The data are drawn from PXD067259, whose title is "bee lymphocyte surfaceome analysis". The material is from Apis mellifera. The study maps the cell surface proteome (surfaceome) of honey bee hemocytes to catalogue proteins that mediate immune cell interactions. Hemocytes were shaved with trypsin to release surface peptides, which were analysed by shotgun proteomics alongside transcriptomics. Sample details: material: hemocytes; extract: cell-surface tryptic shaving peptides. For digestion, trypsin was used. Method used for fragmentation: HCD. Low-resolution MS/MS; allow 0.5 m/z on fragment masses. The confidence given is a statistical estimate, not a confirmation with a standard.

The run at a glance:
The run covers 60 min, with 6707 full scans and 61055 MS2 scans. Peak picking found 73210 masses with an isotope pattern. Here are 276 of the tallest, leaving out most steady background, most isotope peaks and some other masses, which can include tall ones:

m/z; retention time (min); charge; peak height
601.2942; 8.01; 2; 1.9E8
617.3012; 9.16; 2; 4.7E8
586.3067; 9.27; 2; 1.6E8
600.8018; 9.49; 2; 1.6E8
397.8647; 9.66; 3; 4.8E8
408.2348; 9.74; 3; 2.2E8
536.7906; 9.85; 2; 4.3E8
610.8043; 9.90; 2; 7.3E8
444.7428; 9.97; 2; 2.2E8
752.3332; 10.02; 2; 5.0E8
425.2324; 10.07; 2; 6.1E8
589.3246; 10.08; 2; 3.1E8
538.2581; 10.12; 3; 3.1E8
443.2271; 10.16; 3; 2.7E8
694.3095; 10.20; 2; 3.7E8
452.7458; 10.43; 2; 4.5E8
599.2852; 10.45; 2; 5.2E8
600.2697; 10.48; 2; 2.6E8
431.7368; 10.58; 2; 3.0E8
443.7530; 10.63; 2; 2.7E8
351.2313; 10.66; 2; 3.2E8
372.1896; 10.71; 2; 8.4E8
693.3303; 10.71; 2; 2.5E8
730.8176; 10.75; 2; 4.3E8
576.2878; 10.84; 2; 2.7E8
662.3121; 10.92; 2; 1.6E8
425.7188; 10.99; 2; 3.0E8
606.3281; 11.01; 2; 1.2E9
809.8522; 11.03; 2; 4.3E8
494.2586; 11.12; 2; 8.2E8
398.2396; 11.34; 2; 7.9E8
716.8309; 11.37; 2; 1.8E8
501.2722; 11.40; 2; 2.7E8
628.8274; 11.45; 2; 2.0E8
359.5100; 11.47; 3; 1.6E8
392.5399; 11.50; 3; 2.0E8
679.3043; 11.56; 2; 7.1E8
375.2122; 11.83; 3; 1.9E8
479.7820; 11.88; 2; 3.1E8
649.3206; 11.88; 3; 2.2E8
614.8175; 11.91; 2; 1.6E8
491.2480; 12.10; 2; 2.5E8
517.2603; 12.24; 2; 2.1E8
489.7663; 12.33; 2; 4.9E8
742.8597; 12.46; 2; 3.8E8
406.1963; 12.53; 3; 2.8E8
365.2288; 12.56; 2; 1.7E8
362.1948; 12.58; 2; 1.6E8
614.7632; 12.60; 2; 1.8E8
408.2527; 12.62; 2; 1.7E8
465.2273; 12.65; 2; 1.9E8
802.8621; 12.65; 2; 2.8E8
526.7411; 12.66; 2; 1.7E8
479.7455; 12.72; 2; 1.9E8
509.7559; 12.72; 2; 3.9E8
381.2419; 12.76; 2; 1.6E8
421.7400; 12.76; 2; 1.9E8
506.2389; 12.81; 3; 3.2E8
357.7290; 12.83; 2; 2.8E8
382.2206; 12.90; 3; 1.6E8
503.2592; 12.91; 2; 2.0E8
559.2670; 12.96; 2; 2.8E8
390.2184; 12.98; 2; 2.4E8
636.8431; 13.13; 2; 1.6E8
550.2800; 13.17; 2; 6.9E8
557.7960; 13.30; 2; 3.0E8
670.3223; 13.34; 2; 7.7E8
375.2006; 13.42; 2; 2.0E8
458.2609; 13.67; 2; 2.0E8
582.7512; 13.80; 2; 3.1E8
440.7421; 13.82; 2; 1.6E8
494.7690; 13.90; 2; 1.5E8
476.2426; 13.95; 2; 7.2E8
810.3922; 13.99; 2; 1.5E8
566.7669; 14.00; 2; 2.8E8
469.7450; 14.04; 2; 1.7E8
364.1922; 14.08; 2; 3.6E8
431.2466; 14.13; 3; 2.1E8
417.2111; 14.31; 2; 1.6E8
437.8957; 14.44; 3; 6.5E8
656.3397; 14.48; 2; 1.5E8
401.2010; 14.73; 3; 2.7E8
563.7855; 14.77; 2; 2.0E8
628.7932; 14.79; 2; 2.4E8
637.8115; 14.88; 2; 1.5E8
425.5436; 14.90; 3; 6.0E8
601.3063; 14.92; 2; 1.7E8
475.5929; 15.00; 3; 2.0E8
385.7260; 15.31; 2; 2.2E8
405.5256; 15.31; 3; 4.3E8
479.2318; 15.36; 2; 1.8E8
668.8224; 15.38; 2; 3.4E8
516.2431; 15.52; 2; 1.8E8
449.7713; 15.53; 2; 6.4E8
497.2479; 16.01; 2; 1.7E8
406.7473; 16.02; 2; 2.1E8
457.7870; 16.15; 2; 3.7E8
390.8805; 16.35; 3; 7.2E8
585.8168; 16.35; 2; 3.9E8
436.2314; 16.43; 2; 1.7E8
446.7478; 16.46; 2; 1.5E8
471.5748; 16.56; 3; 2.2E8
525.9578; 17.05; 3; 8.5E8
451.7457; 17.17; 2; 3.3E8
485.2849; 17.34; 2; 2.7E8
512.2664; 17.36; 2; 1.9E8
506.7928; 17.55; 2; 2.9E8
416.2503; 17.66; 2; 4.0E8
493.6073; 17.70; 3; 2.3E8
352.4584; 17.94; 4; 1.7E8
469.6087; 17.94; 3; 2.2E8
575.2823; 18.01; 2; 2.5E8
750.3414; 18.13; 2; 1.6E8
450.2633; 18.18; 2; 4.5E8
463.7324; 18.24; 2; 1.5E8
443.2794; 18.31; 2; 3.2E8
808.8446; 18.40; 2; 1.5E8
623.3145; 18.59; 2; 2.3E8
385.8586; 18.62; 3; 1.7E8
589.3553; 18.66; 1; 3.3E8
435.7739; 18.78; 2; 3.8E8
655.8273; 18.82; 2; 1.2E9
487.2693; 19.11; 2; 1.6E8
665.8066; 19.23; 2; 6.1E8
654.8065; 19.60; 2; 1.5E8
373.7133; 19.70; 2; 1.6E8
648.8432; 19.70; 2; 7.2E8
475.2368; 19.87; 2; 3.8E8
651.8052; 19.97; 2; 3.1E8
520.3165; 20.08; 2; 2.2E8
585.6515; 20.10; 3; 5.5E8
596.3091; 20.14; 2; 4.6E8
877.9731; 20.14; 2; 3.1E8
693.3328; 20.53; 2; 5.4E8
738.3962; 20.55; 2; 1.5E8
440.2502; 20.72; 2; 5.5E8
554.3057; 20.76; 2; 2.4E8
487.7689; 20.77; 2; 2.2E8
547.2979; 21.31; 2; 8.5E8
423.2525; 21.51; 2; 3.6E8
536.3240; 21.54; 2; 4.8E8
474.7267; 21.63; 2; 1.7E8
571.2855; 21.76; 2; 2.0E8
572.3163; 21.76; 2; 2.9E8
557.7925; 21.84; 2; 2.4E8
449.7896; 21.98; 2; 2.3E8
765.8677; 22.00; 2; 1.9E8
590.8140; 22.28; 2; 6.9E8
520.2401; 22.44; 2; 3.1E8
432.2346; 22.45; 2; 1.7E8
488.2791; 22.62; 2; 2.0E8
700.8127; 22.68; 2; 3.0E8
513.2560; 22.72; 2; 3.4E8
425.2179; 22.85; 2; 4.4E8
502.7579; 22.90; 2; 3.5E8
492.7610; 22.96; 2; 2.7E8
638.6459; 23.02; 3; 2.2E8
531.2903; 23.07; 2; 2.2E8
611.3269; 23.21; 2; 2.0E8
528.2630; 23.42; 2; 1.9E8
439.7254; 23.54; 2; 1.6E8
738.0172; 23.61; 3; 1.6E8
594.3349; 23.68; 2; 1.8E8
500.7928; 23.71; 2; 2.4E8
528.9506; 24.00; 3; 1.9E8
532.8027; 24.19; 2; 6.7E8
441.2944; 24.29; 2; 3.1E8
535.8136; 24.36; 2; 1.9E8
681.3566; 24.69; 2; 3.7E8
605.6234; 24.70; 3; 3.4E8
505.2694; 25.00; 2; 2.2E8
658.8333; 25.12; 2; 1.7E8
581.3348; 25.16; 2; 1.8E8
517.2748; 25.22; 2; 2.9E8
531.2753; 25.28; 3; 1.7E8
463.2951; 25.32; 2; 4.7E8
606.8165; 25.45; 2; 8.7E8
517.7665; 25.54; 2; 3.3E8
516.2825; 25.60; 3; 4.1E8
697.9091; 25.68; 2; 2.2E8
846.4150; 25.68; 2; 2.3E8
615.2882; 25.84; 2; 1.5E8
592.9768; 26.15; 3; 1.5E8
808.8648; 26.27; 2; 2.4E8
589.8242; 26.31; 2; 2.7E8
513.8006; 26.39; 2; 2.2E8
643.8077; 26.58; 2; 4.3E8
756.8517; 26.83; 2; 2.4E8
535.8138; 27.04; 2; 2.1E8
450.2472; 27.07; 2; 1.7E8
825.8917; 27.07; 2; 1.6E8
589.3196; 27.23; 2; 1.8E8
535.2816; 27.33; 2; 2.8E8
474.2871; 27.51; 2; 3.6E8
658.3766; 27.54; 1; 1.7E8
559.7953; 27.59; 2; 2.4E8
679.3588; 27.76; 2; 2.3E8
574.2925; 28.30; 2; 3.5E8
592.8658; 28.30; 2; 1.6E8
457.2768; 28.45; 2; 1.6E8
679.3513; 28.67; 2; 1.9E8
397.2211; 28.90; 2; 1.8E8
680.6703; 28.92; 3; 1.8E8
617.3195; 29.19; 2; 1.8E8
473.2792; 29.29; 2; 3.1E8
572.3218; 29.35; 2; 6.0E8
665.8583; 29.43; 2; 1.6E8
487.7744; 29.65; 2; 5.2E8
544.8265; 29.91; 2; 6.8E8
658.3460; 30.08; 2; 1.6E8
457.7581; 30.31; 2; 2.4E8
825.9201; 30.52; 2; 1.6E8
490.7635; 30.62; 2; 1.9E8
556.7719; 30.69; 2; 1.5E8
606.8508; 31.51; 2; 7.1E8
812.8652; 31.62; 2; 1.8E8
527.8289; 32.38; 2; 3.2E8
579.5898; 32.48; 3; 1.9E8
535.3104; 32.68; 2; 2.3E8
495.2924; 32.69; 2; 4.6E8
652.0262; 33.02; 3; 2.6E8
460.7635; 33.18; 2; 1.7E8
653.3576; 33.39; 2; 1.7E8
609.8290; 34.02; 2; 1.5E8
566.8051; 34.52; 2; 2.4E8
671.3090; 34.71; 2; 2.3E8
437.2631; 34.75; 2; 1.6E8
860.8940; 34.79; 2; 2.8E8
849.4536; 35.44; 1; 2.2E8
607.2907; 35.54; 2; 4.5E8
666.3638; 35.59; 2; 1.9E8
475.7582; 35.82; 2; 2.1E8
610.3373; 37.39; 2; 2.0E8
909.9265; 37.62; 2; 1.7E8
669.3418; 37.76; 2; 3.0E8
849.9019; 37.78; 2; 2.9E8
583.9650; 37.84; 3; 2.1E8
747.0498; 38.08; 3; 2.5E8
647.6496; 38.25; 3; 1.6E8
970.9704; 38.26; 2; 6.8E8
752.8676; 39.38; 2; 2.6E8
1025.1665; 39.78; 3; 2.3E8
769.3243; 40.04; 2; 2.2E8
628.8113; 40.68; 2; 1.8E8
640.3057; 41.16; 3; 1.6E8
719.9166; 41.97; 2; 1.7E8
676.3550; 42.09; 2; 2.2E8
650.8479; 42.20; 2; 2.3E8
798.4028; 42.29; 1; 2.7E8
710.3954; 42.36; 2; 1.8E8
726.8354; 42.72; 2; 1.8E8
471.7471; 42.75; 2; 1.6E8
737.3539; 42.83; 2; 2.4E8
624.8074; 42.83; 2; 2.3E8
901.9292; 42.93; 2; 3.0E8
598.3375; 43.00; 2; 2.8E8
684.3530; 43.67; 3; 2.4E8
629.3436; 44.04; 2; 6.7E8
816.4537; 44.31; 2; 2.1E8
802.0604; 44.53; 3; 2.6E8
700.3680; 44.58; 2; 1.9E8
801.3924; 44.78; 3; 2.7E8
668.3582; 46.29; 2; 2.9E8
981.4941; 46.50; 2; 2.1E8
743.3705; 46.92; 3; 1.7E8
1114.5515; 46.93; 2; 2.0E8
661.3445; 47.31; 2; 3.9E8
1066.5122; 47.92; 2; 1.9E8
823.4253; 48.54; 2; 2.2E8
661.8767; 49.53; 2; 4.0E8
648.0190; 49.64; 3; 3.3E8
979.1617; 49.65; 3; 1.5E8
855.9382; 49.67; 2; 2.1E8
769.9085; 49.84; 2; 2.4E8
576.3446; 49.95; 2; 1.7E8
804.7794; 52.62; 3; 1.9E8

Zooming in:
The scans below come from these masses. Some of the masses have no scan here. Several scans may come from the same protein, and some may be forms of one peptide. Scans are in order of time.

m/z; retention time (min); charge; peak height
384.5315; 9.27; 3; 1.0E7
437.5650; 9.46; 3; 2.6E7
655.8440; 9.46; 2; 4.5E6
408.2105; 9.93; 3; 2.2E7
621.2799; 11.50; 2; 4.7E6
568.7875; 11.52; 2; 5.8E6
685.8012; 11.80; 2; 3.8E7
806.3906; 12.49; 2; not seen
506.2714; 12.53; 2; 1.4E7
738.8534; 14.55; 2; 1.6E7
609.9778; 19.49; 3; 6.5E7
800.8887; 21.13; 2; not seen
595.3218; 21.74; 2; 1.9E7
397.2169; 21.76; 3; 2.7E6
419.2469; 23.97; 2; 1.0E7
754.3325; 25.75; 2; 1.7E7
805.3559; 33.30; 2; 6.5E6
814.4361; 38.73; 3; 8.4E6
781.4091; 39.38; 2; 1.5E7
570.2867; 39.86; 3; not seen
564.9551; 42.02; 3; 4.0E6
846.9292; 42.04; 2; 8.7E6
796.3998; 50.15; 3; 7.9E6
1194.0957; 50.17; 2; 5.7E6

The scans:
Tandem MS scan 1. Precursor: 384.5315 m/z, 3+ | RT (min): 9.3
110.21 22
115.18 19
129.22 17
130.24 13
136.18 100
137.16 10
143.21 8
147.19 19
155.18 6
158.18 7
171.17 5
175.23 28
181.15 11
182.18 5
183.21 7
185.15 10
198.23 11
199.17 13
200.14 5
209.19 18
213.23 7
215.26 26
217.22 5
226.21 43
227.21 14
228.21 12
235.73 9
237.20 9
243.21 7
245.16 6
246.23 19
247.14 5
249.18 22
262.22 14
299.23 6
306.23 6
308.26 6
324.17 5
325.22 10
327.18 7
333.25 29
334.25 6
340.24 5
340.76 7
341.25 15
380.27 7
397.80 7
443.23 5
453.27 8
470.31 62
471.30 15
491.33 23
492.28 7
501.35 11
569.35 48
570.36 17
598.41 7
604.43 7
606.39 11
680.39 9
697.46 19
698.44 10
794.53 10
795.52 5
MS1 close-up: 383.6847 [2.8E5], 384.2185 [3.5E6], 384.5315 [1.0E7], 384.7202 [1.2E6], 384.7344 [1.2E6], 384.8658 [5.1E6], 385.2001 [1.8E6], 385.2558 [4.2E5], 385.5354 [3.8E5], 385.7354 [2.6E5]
Top candidate: LEDPQVHASR
Est. probability: 0.99
Peak labels:
imm(H): 110.21
y1: 175.23
a2: 215.26
y4²⁺: 235.73
b2: 243.21
y2-NH3: 245.16
y2: 262.22
y3: 333.25
y7²⁺: 397.80
y4-NH3: 453.27
y4: 470.31
y4+i: 471.30
y5: 569.35
y5+i: 570.36
y6-NH3: 680.39
y6: 697.46
y6+i: 698.44
y7: 794.53
y7+i: 795.52

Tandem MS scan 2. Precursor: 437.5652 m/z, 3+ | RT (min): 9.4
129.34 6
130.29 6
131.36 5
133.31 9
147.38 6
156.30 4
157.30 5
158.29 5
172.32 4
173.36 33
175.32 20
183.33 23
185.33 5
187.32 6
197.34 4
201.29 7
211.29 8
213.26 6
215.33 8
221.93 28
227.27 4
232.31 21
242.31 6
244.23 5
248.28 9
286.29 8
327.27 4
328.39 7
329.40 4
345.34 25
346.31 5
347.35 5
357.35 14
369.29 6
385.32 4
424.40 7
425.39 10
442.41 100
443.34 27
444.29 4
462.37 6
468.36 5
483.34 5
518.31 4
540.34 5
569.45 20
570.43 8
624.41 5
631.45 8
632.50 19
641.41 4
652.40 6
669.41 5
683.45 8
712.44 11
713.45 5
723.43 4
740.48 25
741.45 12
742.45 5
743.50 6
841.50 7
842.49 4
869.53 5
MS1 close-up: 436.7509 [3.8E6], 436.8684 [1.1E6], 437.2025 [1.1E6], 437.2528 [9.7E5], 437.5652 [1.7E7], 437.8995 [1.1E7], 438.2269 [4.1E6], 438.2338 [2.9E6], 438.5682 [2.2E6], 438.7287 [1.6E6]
Top candidate: TVRPDNGEPIGR
Est. probability: 0.99
Peak labels:
y3²⁺ or a2: 173.36
y1: 175.32
b2: 201.29
y2-NH3: 215.33
y4²⁺: 221.93
y2: 232.31
y3: 345.34
b3: 357.35
y4-H2O: 424.40
y4-NH3: 425.39
y4: 442.41
y4+i: 443.34
b5: 569.45
b5+i: 570.43
b6: 683.45
b7: 740.48
b7+i: 741.45
b8: 869.53

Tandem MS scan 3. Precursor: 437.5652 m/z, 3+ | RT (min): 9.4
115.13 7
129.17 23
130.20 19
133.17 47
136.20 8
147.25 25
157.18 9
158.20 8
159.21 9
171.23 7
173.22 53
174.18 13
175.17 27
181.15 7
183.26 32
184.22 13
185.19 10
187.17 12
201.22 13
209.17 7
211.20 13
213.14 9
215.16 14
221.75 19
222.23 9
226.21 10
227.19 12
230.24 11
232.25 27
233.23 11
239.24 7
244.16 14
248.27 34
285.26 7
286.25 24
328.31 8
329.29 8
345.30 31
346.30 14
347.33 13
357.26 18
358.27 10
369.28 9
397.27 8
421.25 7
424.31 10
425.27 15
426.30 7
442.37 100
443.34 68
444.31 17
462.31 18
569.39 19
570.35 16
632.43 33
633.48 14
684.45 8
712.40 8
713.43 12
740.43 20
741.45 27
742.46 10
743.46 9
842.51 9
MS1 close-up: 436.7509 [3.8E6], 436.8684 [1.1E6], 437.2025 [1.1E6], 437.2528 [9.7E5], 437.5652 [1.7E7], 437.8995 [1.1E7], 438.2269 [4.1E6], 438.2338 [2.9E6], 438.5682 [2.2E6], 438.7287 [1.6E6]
The same precursor as scan 2 and at about the same time. The peaks in common include scan 2's b3, b5, b7, y1, y2, y3, y4 and y4²⁺.
Top candidate: TVRPDNGEPIGR
Est. probability: 0.99
Peak labels:
y1-H2O: 157.18
a2: 173.22
y1: 175.17
b2-H2O: 183.26
b2: 201.22
y2-NH3: 215.16
y4²⁺: 221.75
y2: 232.25
b5²⁺: 285.26
y5²⁺: 286.25
y3-NH3: 328.31
a3: 329.29
y3: 345.30
b3: 357.26
y4-H2O: 424.31
y4-NH3: 425.27
y4: 442.37
b5: 569.39
b7: 740.43

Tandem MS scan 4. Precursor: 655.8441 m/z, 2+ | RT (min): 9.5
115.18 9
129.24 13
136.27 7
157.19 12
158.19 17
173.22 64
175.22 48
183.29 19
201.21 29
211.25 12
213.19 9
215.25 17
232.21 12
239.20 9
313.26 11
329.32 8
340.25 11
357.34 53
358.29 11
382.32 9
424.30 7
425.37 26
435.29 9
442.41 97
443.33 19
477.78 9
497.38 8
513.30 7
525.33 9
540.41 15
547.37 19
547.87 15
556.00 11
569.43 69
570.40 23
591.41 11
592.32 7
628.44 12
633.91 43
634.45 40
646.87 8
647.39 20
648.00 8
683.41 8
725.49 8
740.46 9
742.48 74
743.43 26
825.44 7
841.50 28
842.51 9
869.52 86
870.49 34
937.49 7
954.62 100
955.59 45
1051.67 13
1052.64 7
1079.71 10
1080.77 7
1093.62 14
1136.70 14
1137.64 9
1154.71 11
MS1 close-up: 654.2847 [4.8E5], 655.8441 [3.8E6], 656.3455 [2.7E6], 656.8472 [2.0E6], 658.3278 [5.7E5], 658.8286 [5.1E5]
The same neutral mass as scan 2, at another charge and at about the same time. Shared peaks include that scan's b3, b5, b6, b7, b8, y1, y2 and y4.
Top candidate: TVRPDNGEPIGR
Est. probability: 0.99
Peak labels:
y1-H2O: 157.19
y1-NH3: 158.19
a2: 173.22
y1: 175.22
b2-H2O: 183.29
b2: 201.21
y2-NH3: 215.25
y2: 232.21
a3: 329.32
b3-NH3: 340.25
b3: 357.34
b3+i: 358.29
y4-H2O: 424.30
y4-NH3: 425.37
b8²⁺: 435.29
y4: 442.41
y4+i: 443.33
y9²⁺: 477.78
b10²⁺: 540.41
y10²⁺: 556.00
b5: 569.43
b5+i: 570.40
y6: 628.44
p-H2O²⁺: 646.87
b6: 683.41
y7-NH3: 725.49
b7: 740.46
y7: 742.48
y7+i: 743.43
a8: 841.50
b8: 869.52
b8+i: 870.49
y9-NH3: 937.49
y9: 954.62
y9+i: 955.59
a10: 1051.67
b10: 1079.71
b10+i: 1080.77
y10-NH3: 1093.62
b11: 1136.70
b11+i: 1137.64

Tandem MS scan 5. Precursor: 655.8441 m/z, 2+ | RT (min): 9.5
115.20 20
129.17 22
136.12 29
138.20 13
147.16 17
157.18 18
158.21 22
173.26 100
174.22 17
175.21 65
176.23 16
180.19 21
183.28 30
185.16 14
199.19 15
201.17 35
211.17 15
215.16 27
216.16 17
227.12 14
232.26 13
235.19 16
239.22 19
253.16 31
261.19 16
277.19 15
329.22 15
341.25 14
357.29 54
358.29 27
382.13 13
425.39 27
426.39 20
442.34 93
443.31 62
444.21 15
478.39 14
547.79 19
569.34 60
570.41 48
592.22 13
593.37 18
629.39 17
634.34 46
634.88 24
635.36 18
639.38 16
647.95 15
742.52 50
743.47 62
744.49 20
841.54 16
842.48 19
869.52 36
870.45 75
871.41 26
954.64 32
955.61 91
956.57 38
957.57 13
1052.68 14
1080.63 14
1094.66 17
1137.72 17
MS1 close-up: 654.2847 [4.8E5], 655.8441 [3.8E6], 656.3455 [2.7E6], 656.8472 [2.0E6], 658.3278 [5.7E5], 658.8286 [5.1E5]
The same precursor as scan 4 and at about the same time. Recurring here: scan 4's b3, b5, b8, y1, y2, y4, y7 and y9.
Top candidate: TVRPDNGEPIGR
Est. probability: 0.99
Peak labels:
y1-H2O: 157.18
y1-NH3: 158.21
a2: 173.26
y1: 175.21
b2-H2O: 183.28
b2: 201.17
y2-NH3: 215.16
y2: 232.26
a3: 329.22
b3: 357.29
y4: 442.34
b5: 569.34
y7: 742.52
b8: 869.52
y9: 954.64

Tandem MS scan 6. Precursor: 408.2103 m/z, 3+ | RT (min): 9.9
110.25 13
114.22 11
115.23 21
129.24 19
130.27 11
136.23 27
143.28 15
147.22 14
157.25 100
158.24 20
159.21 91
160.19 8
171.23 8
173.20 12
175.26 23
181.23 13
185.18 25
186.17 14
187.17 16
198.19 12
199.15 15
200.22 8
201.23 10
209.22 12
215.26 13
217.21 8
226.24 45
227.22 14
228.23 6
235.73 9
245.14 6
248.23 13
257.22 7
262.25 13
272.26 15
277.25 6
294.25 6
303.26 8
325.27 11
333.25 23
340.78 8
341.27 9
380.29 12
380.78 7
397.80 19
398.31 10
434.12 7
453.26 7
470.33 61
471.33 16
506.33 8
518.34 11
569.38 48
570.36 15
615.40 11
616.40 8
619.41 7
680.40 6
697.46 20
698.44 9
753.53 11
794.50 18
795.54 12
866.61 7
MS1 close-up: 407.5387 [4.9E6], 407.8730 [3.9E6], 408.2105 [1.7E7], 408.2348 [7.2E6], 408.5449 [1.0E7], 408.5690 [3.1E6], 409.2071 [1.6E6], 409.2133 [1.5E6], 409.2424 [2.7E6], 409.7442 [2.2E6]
Against scan 1, this peptide measures about 71.04 Da heavier. Recurring here: scan 1's y2, y3, y4, y4²⁺, y5, y6, y7 and y7²⁺.
Top candidate: ALEDPQVHASR
Est. probability: 0.99
Peak labels:
imm(H): 110.25
a2: 157.25
y1: 175.26
b2: 185.18
y4²⁺: 235.73
y2-NH3: 245.14
y2: 262.25
y3: 333.25
y7²⁺: 397.80
y4-NH3: 453.26
y4: 470.33
y4+i: 471.33
y5: 569.38
y5+i: 570.36
y6-NH3: 680.40
y6: 697.46
y6+i: 698.44
b7: 753.53
y7: 794.50

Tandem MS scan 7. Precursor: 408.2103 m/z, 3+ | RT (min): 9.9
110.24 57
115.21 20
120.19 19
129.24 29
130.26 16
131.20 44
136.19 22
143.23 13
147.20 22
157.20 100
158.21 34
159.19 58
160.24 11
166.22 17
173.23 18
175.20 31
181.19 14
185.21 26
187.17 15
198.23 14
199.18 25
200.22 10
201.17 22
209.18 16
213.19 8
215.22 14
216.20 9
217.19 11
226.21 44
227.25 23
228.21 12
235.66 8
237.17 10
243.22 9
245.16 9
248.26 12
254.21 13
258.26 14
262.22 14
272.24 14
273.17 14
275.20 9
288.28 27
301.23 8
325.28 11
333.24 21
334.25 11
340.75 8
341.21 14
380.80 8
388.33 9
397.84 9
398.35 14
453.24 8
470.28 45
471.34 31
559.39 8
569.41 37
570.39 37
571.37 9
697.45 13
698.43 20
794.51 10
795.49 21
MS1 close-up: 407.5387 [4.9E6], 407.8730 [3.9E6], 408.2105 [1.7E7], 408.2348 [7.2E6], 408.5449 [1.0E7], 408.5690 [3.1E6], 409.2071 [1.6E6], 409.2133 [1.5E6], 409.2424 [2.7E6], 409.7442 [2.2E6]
Same precursor as scan 6 and at about the same time. Recurring here: scan 6's y1, y2, y3, y4, y5, y6, y7 and y7²⁺.
Top candidate: ALEDPQVHASR
Est. probability: 0.99
Peak labels:
imm(H): 110.24
a2 or y1-H2O: 157.20
y1: 175.20
b2: 185.21
y2-NH3: 245.16
y2: 262.22
y3: 333.24
y7²⁺: 397.84
y4-NH3: 453.24
y4: 470.28
y5: 569.41
y6: 697.45
y7: 794.51

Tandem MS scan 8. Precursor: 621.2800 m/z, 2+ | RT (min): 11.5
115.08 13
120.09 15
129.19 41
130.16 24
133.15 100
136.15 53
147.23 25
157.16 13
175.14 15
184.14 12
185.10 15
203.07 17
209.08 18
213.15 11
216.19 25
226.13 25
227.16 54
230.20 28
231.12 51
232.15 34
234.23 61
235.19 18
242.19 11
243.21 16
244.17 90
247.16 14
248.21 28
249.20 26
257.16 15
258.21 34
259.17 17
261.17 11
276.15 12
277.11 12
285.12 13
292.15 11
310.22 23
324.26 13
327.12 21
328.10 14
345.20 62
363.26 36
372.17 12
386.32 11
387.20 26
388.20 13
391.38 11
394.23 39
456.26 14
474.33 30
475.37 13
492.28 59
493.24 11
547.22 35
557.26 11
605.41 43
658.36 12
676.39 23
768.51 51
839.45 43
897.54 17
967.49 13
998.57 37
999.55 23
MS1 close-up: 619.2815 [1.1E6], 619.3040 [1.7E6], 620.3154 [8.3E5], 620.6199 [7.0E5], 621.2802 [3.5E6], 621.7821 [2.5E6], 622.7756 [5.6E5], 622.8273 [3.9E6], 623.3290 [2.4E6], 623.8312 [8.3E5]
Top candidate: DQTEYLEESK
Est. probability: 0.99
Peak labels:
y1-H2O: 129.19
imm(Y): 136.15
y1: 147.23
a2 or y2-H2O: 216.19
b2-H2O: 226.13
b2-NH3: 227.16
y2: 234.23
b2: 244.17
b3-H2O: 327.12
b3: 345.20
y3: 363.26
b4-H2O: 456.26
b4: 474.33
b4+i: 475.37
y4: 492.28
y4+i: 493.24
y5: 605.41
y6: 768.51
y7: 897.54
y8: 998.57
y8+i: 999.55

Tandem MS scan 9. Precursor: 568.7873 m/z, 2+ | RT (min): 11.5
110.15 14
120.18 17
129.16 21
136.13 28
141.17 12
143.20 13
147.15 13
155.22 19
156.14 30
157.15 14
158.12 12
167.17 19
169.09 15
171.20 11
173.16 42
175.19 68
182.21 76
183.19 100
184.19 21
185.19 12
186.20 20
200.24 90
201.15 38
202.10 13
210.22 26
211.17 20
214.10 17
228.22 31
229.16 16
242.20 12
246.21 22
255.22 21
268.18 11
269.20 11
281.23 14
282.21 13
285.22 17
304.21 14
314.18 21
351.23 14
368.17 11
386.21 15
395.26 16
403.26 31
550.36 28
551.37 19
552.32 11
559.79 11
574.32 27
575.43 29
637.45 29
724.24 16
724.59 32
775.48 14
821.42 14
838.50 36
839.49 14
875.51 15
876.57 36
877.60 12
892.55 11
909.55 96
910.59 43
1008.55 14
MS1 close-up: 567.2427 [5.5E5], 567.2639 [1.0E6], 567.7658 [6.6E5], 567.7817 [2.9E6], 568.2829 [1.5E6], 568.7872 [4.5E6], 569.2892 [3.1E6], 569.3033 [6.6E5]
Top candidate: QVANSSFVER
Est. probability: 0.99
Peak labels:
imm(F): 120.18
y1: 175.19
a2: 200.24
b2-H2O: 210.22
b2: 228.22
b3-H2O: 281.23
y2: 304.21
b4-H2O: 395.26
y3: 403.26
y4: 550.36
p-H2O²⁺: 559.79
y5: 637.45
y6: 724.59
y7-NH3: 821.42
y7: 838.50
y7+i: 839.49
y8: 909.55
y8+i: 910.59
y9: 1008.55

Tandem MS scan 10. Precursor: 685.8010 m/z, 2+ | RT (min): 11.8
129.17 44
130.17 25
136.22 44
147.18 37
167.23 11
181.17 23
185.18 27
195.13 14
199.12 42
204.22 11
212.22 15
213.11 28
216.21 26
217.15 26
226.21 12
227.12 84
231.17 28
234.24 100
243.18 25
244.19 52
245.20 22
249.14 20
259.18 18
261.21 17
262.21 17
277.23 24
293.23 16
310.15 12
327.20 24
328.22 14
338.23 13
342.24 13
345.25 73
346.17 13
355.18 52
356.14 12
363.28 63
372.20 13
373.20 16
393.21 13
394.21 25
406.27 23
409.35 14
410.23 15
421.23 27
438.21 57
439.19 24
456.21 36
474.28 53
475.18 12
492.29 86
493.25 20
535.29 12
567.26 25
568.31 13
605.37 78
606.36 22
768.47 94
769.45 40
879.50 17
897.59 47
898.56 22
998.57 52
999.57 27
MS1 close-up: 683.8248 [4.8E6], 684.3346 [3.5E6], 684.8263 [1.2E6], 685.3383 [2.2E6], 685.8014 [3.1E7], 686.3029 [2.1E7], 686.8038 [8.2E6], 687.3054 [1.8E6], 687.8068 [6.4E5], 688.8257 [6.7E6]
Relative to scan 8, the neutral mass is about 129.04 Da heavier. The peaks in common include scan 8's y1, y2, y3, y4, y5, y6, y7 and y8. Shifted by that mass: scan 8's b2 to 373.20 (b3 here), b3 to 474.28 (b4 here).
Top candidate: EDQTEYLEESK
Est. probability: 0.99
Peak labels:
y1-H2O: 129.17
imm(Y): 136.22
y1: 147.18
y2-H2O: 216.21
b2-H2O: 227.12
y2: 234.24
b2: 245.20
a3: 345.25
b3-H2O: 355.18
y3: 363.28
b3: 373.20
b4-H2O: 456.21
b4: 474.28
b4+i: 475.18
y4: 492.29
y4+i: 493.25
y5: 605.37
y5+i: 606.36
y6: 768.47
y6+i: 769.45
b7: 879.50
y7: 897.59
y7+i: 898.56
y8: 998.57
y8+i: 999.57

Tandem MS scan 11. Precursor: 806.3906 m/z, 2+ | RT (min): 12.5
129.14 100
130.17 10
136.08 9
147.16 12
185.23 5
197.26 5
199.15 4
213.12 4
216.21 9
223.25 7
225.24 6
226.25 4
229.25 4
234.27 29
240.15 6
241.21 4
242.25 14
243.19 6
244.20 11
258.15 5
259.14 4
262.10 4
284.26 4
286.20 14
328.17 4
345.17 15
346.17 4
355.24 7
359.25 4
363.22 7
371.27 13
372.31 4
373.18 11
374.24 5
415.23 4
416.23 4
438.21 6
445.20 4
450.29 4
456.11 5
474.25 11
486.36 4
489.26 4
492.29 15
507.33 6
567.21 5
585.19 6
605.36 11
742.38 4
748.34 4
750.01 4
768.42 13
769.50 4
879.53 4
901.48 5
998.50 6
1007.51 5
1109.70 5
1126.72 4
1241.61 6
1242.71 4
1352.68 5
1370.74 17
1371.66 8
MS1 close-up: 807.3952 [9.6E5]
Compared with scan 10, this peptide measures about 241.18 Da heavier. Recurring here: scan 10's y1, y2, y3, y4, y5, y6 and y8. Moved by the same mass: scan 10's b2 to 486.36 (b4 here).
Top candidate: IKEDQTEYLEESK
Est. probability: 0.99
Peak labels:
y1-H2O: 129.14
imm(Y): 136.08
y1: 147.16
y2-H2O: 216.21
b2-NH3: 225.24
y2: 234.27
b2: 242.25
y3-H2O: 345.17
y3: 363.22
b3: 371.27
b3+i: 372.31
y4-H2O: 474.25
b4: 486.36
y4: 492.29
y5: 605.36
y12²⁺: 750.01
y6: 768.42
y6+i: 769.50
y7-H2O: 879.53
y8: 998.50
b8: 1007.51
y9: 1126.72
y10: 1241.61
y10+i: 1242.71
y11-H2O: 1352.68
y11: 1370.74
y11+i: 1371.66

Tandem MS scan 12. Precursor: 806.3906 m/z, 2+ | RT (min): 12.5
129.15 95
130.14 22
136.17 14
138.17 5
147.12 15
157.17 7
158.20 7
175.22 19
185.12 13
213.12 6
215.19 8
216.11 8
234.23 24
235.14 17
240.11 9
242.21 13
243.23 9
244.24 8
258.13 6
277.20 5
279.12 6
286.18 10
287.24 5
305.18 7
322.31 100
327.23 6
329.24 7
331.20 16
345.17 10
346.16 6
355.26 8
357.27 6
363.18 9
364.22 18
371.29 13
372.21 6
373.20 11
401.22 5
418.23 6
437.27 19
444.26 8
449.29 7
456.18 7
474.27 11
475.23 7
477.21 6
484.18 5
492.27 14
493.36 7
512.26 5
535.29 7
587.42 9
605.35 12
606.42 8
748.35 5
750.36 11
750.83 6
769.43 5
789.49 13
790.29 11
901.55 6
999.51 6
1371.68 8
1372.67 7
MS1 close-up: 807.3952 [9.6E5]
The same precursor as scan 11 and at about the same time. Recurring here: that scan's b2, b3, y1, y2, y3, y4 and y5.
Top candidate: IKEDQTEYLEESK
Est. probability: 0.99
Peak labels:
y1-H2O: 129.15
imm(Y): 136.17
y1: 147.12
y2-H2O: 216.11
y2: 234.23
b2: 242.21
y3-H2O: 345.17
y3: 363.18
b3: 371.29
y7²⁺: 449.29
y4-H2O: 474.27
y4: 492.27
y5-H2O: 587.42
y5: 605.35

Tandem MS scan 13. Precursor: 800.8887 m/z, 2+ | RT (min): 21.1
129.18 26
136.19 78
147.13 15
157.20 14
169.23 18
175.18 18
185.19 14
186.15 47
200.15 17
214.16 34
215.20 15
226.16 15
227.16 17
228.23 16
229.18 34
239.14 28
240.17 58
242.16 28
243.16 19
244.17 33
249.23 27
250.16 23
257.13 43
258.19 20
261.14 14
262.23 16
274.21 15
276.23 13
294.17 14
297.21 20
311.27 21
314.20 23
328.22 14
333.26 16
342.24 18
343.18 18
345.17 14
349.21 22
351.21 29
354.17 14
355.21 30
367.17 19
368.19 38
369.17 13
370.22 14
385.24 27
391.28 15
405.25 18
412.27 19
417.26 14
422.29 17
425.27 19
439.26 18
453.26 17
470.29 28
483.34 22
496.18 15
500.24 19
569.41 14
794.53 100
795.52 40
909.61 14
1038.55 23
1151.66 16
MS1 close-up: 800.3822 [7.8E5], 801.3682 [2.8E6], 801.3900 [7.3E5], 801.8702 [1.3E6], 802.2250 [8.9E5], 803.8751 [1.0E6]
Relative to scan 6, the neutral mass is about 378.15 Da heavier. Recurring here: that scan's y2, y3, y4, y5 and y7.
Top candidate: SSGFALEDPQVHASR
Est. probability: 0.99
Peak labels:
a2: 147.13
b2-H2O or y1-H2O: 157.20
y1 or b2: 175.18
b3-H2O: 214.16
y2-H2O: 244.17
y2: 262.23
y3: 333.26
a4: 351.21
a5: 422.29
y4-NH3: 453.26
y4: 470.29
y5: 569.41
y7: 794.53
y7+i: 795.52
y8: 909.61
y9: 1038.55
y10: 1151.66

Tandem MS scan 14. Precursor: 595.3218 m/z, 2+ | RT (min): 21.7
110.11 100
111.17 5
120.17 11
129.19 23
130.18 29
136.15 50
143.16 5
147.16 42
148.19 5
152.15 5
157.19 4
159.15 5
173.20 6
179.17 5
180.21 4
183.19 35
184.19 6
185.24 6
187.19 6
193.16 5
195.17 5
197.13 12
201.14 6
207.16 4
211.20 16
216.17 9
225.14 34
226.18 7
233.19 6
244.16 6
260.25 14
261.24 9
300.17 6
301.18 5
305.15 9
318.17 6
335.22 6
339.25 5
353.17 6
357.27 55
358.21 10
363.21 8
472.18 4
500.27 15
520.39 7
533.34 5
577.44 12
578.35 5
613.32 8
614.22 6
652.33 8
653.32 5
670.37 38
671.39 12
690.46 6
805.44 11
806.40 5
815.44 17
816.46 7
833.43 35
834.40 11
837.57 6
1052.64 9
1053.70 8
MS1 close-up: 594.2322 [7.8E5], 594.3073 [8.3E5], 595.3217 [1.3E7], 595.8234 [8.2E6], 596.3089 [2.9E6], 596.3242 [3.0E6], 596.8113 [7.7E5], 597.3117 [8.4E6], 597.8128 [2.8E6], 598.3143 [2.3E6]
Top candidate: HSQFIGYPIK
Est. probability: 0.99
Peak labels:
imm(F): 120.17
y1-H2O: 129.19
y1-NH3: 130.18
imm(Y): 136.15
y1: 147.16
a2: 197.13
b2-H2O: 207.16
b2: 225.14
y2: 260.25
b3-H2O: 335.22
y3-H2O: 339.25
b3: 353.17
y3: 357.27
y3+i: 358.21
a4: 472.18
b4: 500.27
y4: 520.39
y5: 577.44
y5+i: 578.35
b5: 613.32
b6-H2O: 652.33
b6: 670.37
b6+i: 671.39
y6: 690.46
a7: 805.44
b7-H2O: 815.44
b7: 833.43
b7+i: 834.40
y7: 837.57
y9: 1052.64

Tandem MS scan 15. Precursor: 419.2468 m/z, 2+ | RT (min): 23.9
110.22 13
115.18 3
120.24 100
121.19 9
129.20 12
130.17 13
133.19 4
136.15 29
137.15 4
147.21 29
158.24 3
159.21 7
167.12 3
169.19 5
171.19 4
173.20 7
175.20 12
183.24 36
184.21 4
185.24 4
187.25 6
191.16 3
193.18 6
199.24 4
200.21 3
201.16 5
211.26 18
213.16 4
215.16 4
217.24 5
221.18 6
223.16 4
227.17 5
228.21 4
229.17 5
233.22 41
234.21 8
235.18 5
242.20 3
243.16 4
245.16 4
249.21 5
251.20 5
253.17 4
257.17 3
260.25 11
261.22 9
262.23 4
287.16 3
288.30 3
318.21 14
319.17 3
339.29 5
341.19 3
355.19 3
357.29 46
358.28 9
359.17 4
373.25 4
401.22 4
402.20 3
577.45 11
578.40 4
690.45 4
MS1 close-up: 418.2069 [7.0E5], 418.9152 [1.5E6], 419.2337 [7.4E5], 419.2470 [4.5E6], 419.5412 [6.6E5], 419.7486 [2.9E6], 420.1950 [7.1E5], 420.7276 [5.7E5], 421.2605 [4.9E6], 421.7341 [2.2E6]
Relative to scan 14, the neutral mass is about 352.15 Da lighter. Shared peaks include scan 14's y1, y2, y3, y5 and y6. Shifted by that mass: that scan's b5 to 261.22 (b2 here), b6 to 318.21 (b3 here).
Top candidate: FIGYPIK
Est. probability: 0.98
Peak labels:
y1-H2O: 129.20
y1-NH3: 130.17
imm(Y): 136.15
y1: 147.21
a2: 233.22
y2-H2O: 242.20
y2: 260.25
b2: 261.22
b3: 318.21
y3-H2O: 339.29
y3: 357.29
y3+i: 358.28
y5: 577.45
y6: 690.45

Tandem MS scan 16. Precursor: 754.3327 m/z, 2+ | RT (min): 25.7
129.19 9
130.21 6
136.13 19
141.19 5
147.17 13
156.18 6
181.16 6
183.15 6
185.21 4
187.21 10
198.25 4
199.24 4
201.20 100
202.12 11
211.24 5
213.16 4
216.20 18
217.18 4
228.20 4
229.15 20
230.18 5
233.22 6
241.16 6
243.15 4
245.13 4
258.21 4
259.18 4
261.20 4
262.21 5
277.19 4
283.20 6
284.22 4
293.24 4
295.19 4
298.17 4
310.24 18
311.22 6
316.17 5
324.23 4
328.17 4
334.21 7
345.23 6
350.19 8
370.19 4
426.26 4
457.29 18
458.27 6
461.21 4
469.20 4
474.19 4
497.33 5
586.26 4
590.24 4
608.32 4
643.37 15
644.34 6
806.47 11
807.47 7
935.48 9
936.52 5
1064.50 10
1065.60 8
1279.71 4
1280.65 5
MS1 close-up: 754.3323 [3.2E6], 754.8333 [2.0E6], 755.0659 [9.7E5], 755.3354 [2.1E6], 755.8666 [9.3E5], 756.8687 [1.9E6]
Top candidate: DISQEEYGEFYK
Est. probability: 0.99
Peak labels:
y1-H2O: 129.19
imm(Y): 136.13
y1: 147.17
a2: 201.20
b2-H2O: 211.24
b2: 229.15
y2-NH3: 293.24
b3-H2O: 298.17
y2: 310.24
b3: 316.17
b4-H2O: 426.26
y3: 457.29
y3+i: 458.27
y4: 586.26
y5: 643.37
y5+i: 644.34
y6: 806.47
y6+i: 807.47
y7: 935.48
y7+i: 936.52
y8: 1064.50
y8+i: 1065.60
y10: 1279.71

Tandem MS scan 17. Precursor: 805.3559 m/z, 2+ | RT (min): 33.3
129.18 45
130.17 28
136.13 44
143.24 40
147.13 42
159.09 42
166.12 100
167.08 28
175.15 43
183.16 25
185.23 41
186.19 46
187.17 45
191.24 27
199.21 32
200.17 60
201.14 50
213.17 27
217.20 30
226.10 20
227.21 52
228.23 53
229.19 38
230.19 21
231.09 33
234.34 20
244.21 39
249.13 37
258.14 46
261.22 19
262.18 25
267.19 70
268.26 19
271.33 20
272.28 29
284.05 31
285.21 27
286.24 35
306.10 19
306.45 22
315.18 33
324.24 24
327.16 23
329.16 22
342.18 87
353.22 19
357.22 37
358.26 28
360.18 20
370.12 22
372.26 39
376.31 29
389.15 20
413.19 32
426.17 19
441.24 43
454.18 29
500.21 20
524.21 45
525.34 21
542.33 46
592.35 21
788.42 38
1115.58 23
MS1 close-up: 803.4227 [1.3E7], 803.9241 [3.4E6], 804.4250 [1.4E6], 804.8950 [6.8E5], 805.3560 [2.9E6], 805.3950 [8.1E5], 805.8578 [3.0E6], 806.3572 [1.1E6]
Top candidate: PEDVTMANAGEVETF
Est. probability: 0.99
Peak labels:
y1: 166.12
a2: 199.21
b2: 227.21
y2: 267.19
b3-H2O: 324.24
b3: 342.18
b4: 441.24
b5-H2O: 524.21
b5-H2O+i: 525.34
b5: 542.33
b11: 1115.58

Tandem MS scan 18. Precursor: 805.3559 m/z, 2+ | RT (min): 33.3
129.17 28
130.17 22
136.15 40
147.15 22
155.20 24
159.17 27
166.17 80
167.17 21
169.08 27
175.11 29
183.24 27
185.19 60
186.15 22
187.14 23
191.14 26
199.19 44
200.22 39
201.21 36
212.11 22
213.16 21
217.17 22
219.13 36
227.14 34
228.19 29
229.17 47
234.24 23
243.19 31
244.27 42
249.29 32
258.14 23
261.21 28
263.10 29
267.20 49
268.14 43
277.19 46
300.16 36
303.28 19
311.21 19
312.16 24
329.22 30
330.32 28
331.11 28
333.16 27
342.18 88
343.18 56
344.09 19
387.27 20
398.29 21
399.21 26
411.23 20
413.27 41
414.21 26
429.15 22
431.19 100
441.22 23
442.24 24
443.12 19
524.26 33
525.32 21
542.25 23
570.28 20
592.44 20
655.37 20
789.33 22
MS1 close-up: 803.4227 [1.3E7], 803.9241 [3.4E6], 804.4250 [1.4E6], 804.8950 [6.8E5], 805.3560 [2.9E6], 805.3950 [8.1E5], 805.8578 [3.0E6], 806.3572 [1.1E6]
The same precursor as scan 17 and at about the same time. Recurring here: scan 17's b2, b3, b4, b5, y1 and y2.
Top candidate: PEDVTMANAGEVETF
Est. probability: 0.85
Peak labels:
y1: 166.17
a2: 199.19
b2: 227.14
y2: 267.20
b3: 342.18
b4: 441.22
b5-H2O: 524.26
b5: 542.25
b6-H2O: 655.37

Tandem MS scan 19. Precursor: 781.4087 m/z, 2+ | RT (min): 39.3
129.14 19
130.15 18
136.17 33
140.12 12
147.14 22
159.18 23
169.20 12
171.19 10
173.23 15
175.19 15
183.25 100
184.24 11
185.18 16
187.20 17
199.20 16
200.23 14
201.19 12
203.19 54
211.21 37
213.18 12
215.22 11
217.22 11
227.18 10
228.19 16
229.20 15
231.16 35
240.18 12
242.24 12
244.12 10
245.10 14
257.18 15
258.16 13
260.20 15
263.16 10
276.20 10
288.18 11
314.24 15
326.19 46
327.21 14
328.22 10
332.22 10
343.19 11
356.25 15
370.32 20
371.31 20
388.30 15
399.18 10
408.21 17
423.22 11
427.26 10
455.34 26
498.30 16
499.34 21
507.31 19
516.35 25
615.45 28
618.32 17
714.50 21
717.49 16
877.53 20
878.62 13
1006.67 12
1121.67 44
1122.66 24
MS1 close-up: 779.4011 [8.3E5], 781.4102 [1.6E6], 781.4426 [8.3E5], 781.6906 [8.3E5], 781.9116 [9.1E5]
Top candidate: TEPIDEYVVQQLK
Est. probability: 0.99
Peak labels:
y1-H2O: 129.14
imm(Y): 136.17
y1: 147.14
a2: 203.19
b2-H2O: 213.18
b2: 231.16
y2-H2O: 242.24
y2: 260.20
b3: 328.22
y3-H2O: 370.32
y3-NH3: 371.31
y3: 388.30
b4-H2O: 423.22
y4-H2O: 498.30
y4-NH3: 499.34
y4: 516.35
y5: 615.45
y6: 714.50
y7: 877.53
y7+i: 878.62
y8: 1006.67
y9: 1121.67
y9+i: 1122.66

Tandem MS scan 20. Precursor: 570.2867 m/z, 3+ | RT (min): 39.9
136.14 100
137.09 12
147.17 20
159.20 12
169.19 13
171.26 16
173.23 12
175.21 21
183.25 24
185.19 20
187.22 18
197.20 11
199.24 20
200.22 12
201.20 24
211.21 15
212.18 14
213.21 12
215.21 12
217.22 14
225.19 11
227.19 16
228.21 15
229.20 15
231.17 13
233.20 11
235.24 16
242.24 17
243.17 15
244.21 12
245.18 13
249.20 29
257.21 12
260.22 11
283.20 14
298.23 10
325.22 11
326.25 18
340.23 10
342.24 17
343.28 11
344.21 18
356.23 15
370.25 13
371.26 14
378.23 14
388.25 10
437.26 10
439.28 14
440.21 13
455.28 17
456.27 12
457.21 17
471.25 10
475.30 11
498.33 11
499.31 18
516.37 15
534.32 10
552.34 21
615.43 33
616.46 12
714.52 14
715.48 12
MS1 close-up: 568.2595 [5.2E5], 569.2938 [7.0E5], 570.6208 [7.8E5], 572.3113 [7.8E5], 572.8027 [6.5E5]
Against scan 19, this peptide measures about 147.04 Da heavier. Recurring here: that scan's y1, y2, y3, y4, y5 and y6. Shifted by that mass: scan 19's b2 to 378.23 (b3 here), b3 to 475.30 (b4 here).
Top candidate: M(+15.99)TEPIDEYVVQQLK
Est. probability: 0.99
Peak labels:
imm(Y): 136.14
y1: 147.17
b2-H2O: 231.17
b2: 249.20
y2: 260.22
b3: 378.23
y3: 388.25
y7²⁺: 439.28
b4: 475.30
b8²⁺ or y4-H2O: 498.33
y4: 516.37
y5: 615.43
y5+i: 616.46
y6: 714.52

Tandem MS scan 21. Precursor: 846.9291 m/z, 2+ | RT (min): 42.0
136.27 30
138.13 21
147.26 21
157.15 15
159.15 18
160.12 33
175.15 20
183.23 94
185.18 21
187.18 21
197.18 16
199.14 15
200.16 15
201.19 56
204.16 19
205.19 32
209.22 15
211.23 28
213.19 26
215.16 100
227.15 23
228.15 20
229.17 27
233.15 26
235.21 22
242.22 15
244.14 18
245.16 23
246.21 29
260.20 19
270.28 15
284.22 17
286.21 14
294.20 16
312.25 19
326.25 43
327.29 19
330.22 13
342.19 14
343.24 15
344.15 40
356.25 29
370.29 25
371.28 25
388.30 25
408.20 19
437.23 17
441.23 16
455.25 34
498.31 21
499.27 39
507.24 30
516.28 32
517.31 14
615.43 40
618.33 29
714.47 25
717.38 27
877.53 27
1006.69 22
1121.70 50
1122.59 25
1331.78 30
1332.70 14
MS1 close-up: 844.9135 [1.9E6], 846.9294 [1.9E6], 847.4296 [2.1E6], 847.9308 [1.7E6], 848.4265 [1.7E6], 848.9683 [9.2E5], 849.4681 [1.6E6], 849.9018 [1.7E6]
Compared with scan 20, the neutral mass is about 15.99 Da lighter. Shared peaks include that scan's y1, y2, y3, y4, y5 and y6. Moved by the same mass: that scan's b2 to 233.15.
Top candidate: MTEPIDEYVVQQLK
Est. probability: 0.99
Peak labels:
y1: 147.26
a2: 205.19
b2-H2O: 215.16
b2: 233.15
y2-H2O: 242.22
y2: 260.20
b3-H2O: 344.15
y3-H2O: 370.29
y3-NH3: 371.28
y3: 388.30
b4-H2O: 441.23
y4-H2O: 498.31
y4: 516.28
y4+i: 517.31
y5: 615.43
y6: 714.47
y7: 877.53
y8: 1006.69
y9: 1121.70
y9+i: 1122.59
y11: 1331.78
y11+i: 1332.70

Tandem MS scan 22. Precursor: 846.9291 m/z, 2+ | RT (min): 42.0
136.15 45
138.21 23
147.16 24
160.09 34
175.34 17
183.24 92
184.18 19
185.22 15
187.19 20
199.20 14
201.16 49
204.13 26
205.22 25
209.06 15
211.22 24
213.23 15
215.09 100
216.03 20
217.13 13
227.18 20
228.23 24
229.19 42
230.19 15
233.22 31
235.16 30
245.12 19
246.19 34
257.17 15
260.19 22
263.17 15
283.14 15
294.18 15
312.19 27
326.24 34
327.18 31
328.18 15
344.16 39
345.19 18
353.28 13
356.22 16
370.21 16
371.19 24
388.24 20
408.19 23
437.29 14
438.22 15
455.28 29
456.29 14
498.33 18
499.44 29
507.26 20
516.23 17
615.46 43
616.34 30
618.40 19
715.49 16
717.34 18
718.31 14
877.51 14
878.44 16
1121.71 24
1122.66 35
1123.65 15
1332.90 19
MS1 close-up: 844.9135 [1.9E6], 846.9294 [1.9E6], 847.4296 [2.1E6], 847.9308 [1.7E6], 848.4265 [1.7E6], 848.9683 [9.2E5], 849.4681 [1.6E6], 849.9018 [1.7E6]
The same precursor as scan 21 and at about the same time. Shared peaks include that scan's b2, y1, y2, y3, y4, y5, y7 and y9.
Top candidate: MTEPIDEYVVQQLK
Est. probability: 0.99
Peak labels:
imm(Y): 136.15
y1: 147.16
b2-H2O: 215.09
b2: 233.22
y2: 260.19
b3-H2O: 344.16
y3-H2O: 370.21
y3: 388.24
y4-H2O: 498.33
y4-NH3: 499.44
y4: 516.23
y5: 615.46
y7: 877.51
y9: 1121.71

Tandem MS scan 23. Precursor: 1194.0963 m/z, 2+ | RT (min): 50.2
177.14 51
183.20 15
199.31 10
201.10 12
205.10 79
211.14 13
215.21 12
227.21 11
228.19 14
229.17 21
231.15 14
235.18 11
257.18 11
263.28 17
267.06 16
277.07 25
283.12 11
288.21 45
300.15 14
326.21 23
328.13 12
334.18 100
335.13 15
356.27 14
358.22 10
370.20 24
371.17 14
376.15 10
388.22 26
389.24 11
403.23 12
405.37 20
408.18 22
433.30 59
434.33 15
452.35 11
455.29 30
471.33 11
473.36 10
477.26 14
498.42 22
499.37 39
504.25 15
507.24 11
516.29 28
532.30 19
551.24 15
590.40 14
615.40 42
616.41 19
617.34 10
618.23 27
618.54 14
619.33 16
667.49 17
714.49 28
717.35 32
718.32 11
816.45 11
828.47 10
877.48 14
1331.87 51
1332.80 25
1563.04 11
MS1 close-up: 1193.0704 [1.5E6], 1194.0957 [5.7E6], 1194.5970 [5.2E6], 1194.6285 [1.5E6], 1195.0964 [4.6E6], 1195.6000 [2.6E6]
Against scan 21, this peptide measures about 694.33 Da heavier. Recurring here: scan 21's y3, y4, y5, y6, y7 and y11.
Top candidate: GFEVVYMTEPIDEYVVQQLK
Est. probability: 0.99
Peak labels:
a2: 177.14
b2: 205.10
b3: 334.18
y3-H2O: 370.20
y3: 388.22
b4: 433.30
b4+i: 434.33
y4-H2O: 498.42
y4-NH3: 499.37
a5: 504.25
y4: 516.29
b5: 532.30
y5: 615.40
y5+i: 616.41
y6: 714.49
y7: 877.48
y11: 1331.87
y11+i: 1332.80

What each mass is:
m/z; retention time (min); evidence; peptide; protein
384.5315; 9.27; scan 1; LEDPQVHASR; Heat shock protein 83 (A0A8U0WQG7)
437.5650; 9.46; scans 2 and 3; TVRPDNGEPIGR; Heat shock protein 83 (A0A8U0WQG7)
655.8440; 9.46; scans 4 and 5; TVRPDNGEPIGR; Heat shock protein 83 (A0A8U0WQG7)
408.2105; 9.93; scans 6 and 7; ALEDPQVHASR; Heat shock protein 83 (A0A8U0WQG7)
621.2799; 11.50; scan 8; DQTEYLEESK; Heat shock protein 83 (A0A8U0WQG7)
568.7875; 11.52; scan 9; QVANSSFVER; Heat shock protein 83 (A0A8U0WQG7)
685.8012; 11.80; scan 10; EDQTEYLEESK; Heat shock protein 83 (A0A8U0WQG7)
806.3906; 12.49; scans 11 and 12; IKEDQTEYLEESK; Heat shock protein 83 (A0A8U0WQG7)
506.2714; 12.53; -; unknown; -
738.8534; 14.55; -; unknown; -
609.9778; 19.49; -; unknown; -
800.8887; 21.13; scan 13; SSGFALEDPQVHASR; Heat shock protein 83 (A0A8U0WQG7)
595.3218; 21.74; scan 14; HSQFIGYPIK; Heat shock protein 83 (A0A8U0WQG7)
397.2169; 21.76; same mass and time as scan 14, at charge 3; HSQFIGYPIK; Heat shock protein 83 (A0A8U0WQG7)
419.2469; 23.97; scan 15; FIGYPIK; Heat shock protein 83 (A0A8U0WQG7)
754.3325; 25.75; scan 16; DISQEEYGEFYK; Heat shock protein 83 (A0A8U0WQG7)
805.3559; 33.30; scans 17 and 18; PEDVTMANAGEVETF; Heat shock protein 83 (A0A8U0WQG7)
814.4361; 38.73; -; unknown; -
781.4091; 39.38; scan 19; TEPIDEYVVQQLK; Heat shock protein 83 (A0A8U0WQG7)
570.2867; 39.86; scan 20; M(+15.99)TEPIDEYVVQQLK; Heat shock protein 83 (A0A8U0WQG7)
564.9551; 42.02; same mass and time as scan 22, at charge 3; MTEPIDEYVVQQLK; Heat shock protein 83 (A0A8U0WQG7)
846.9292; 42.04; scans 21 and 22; MTEPIDEYVVQQLK; Heat shock protein 83 (A0A8U0WQG7)
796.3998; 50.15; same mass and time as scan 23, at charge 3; GFEVVYMTEPIDEYVVQQLK; Heat shock protein 83 (A0A8U0WQG7)
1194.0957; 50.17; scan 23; GFEVVYMTEPIDEYVVQQLK; Heat shock protein 83 (A0A8U0WQG7)

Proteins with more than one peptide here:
- Scans 1, 2, 3, 4, 5, 6, 7, 8, 9, 10, 11, 12, 13, 14, 15, 16, 17, 18, 19, 20, 21, 22 and 23: 15 peptides of Heat shock protein 83 (408928, A0A8U0WQG7). These scans cover residues 2-16, 167-178, 186-198, 206-215, 295-306, 493-502, 507-526 and 665-679 of its 724 residues.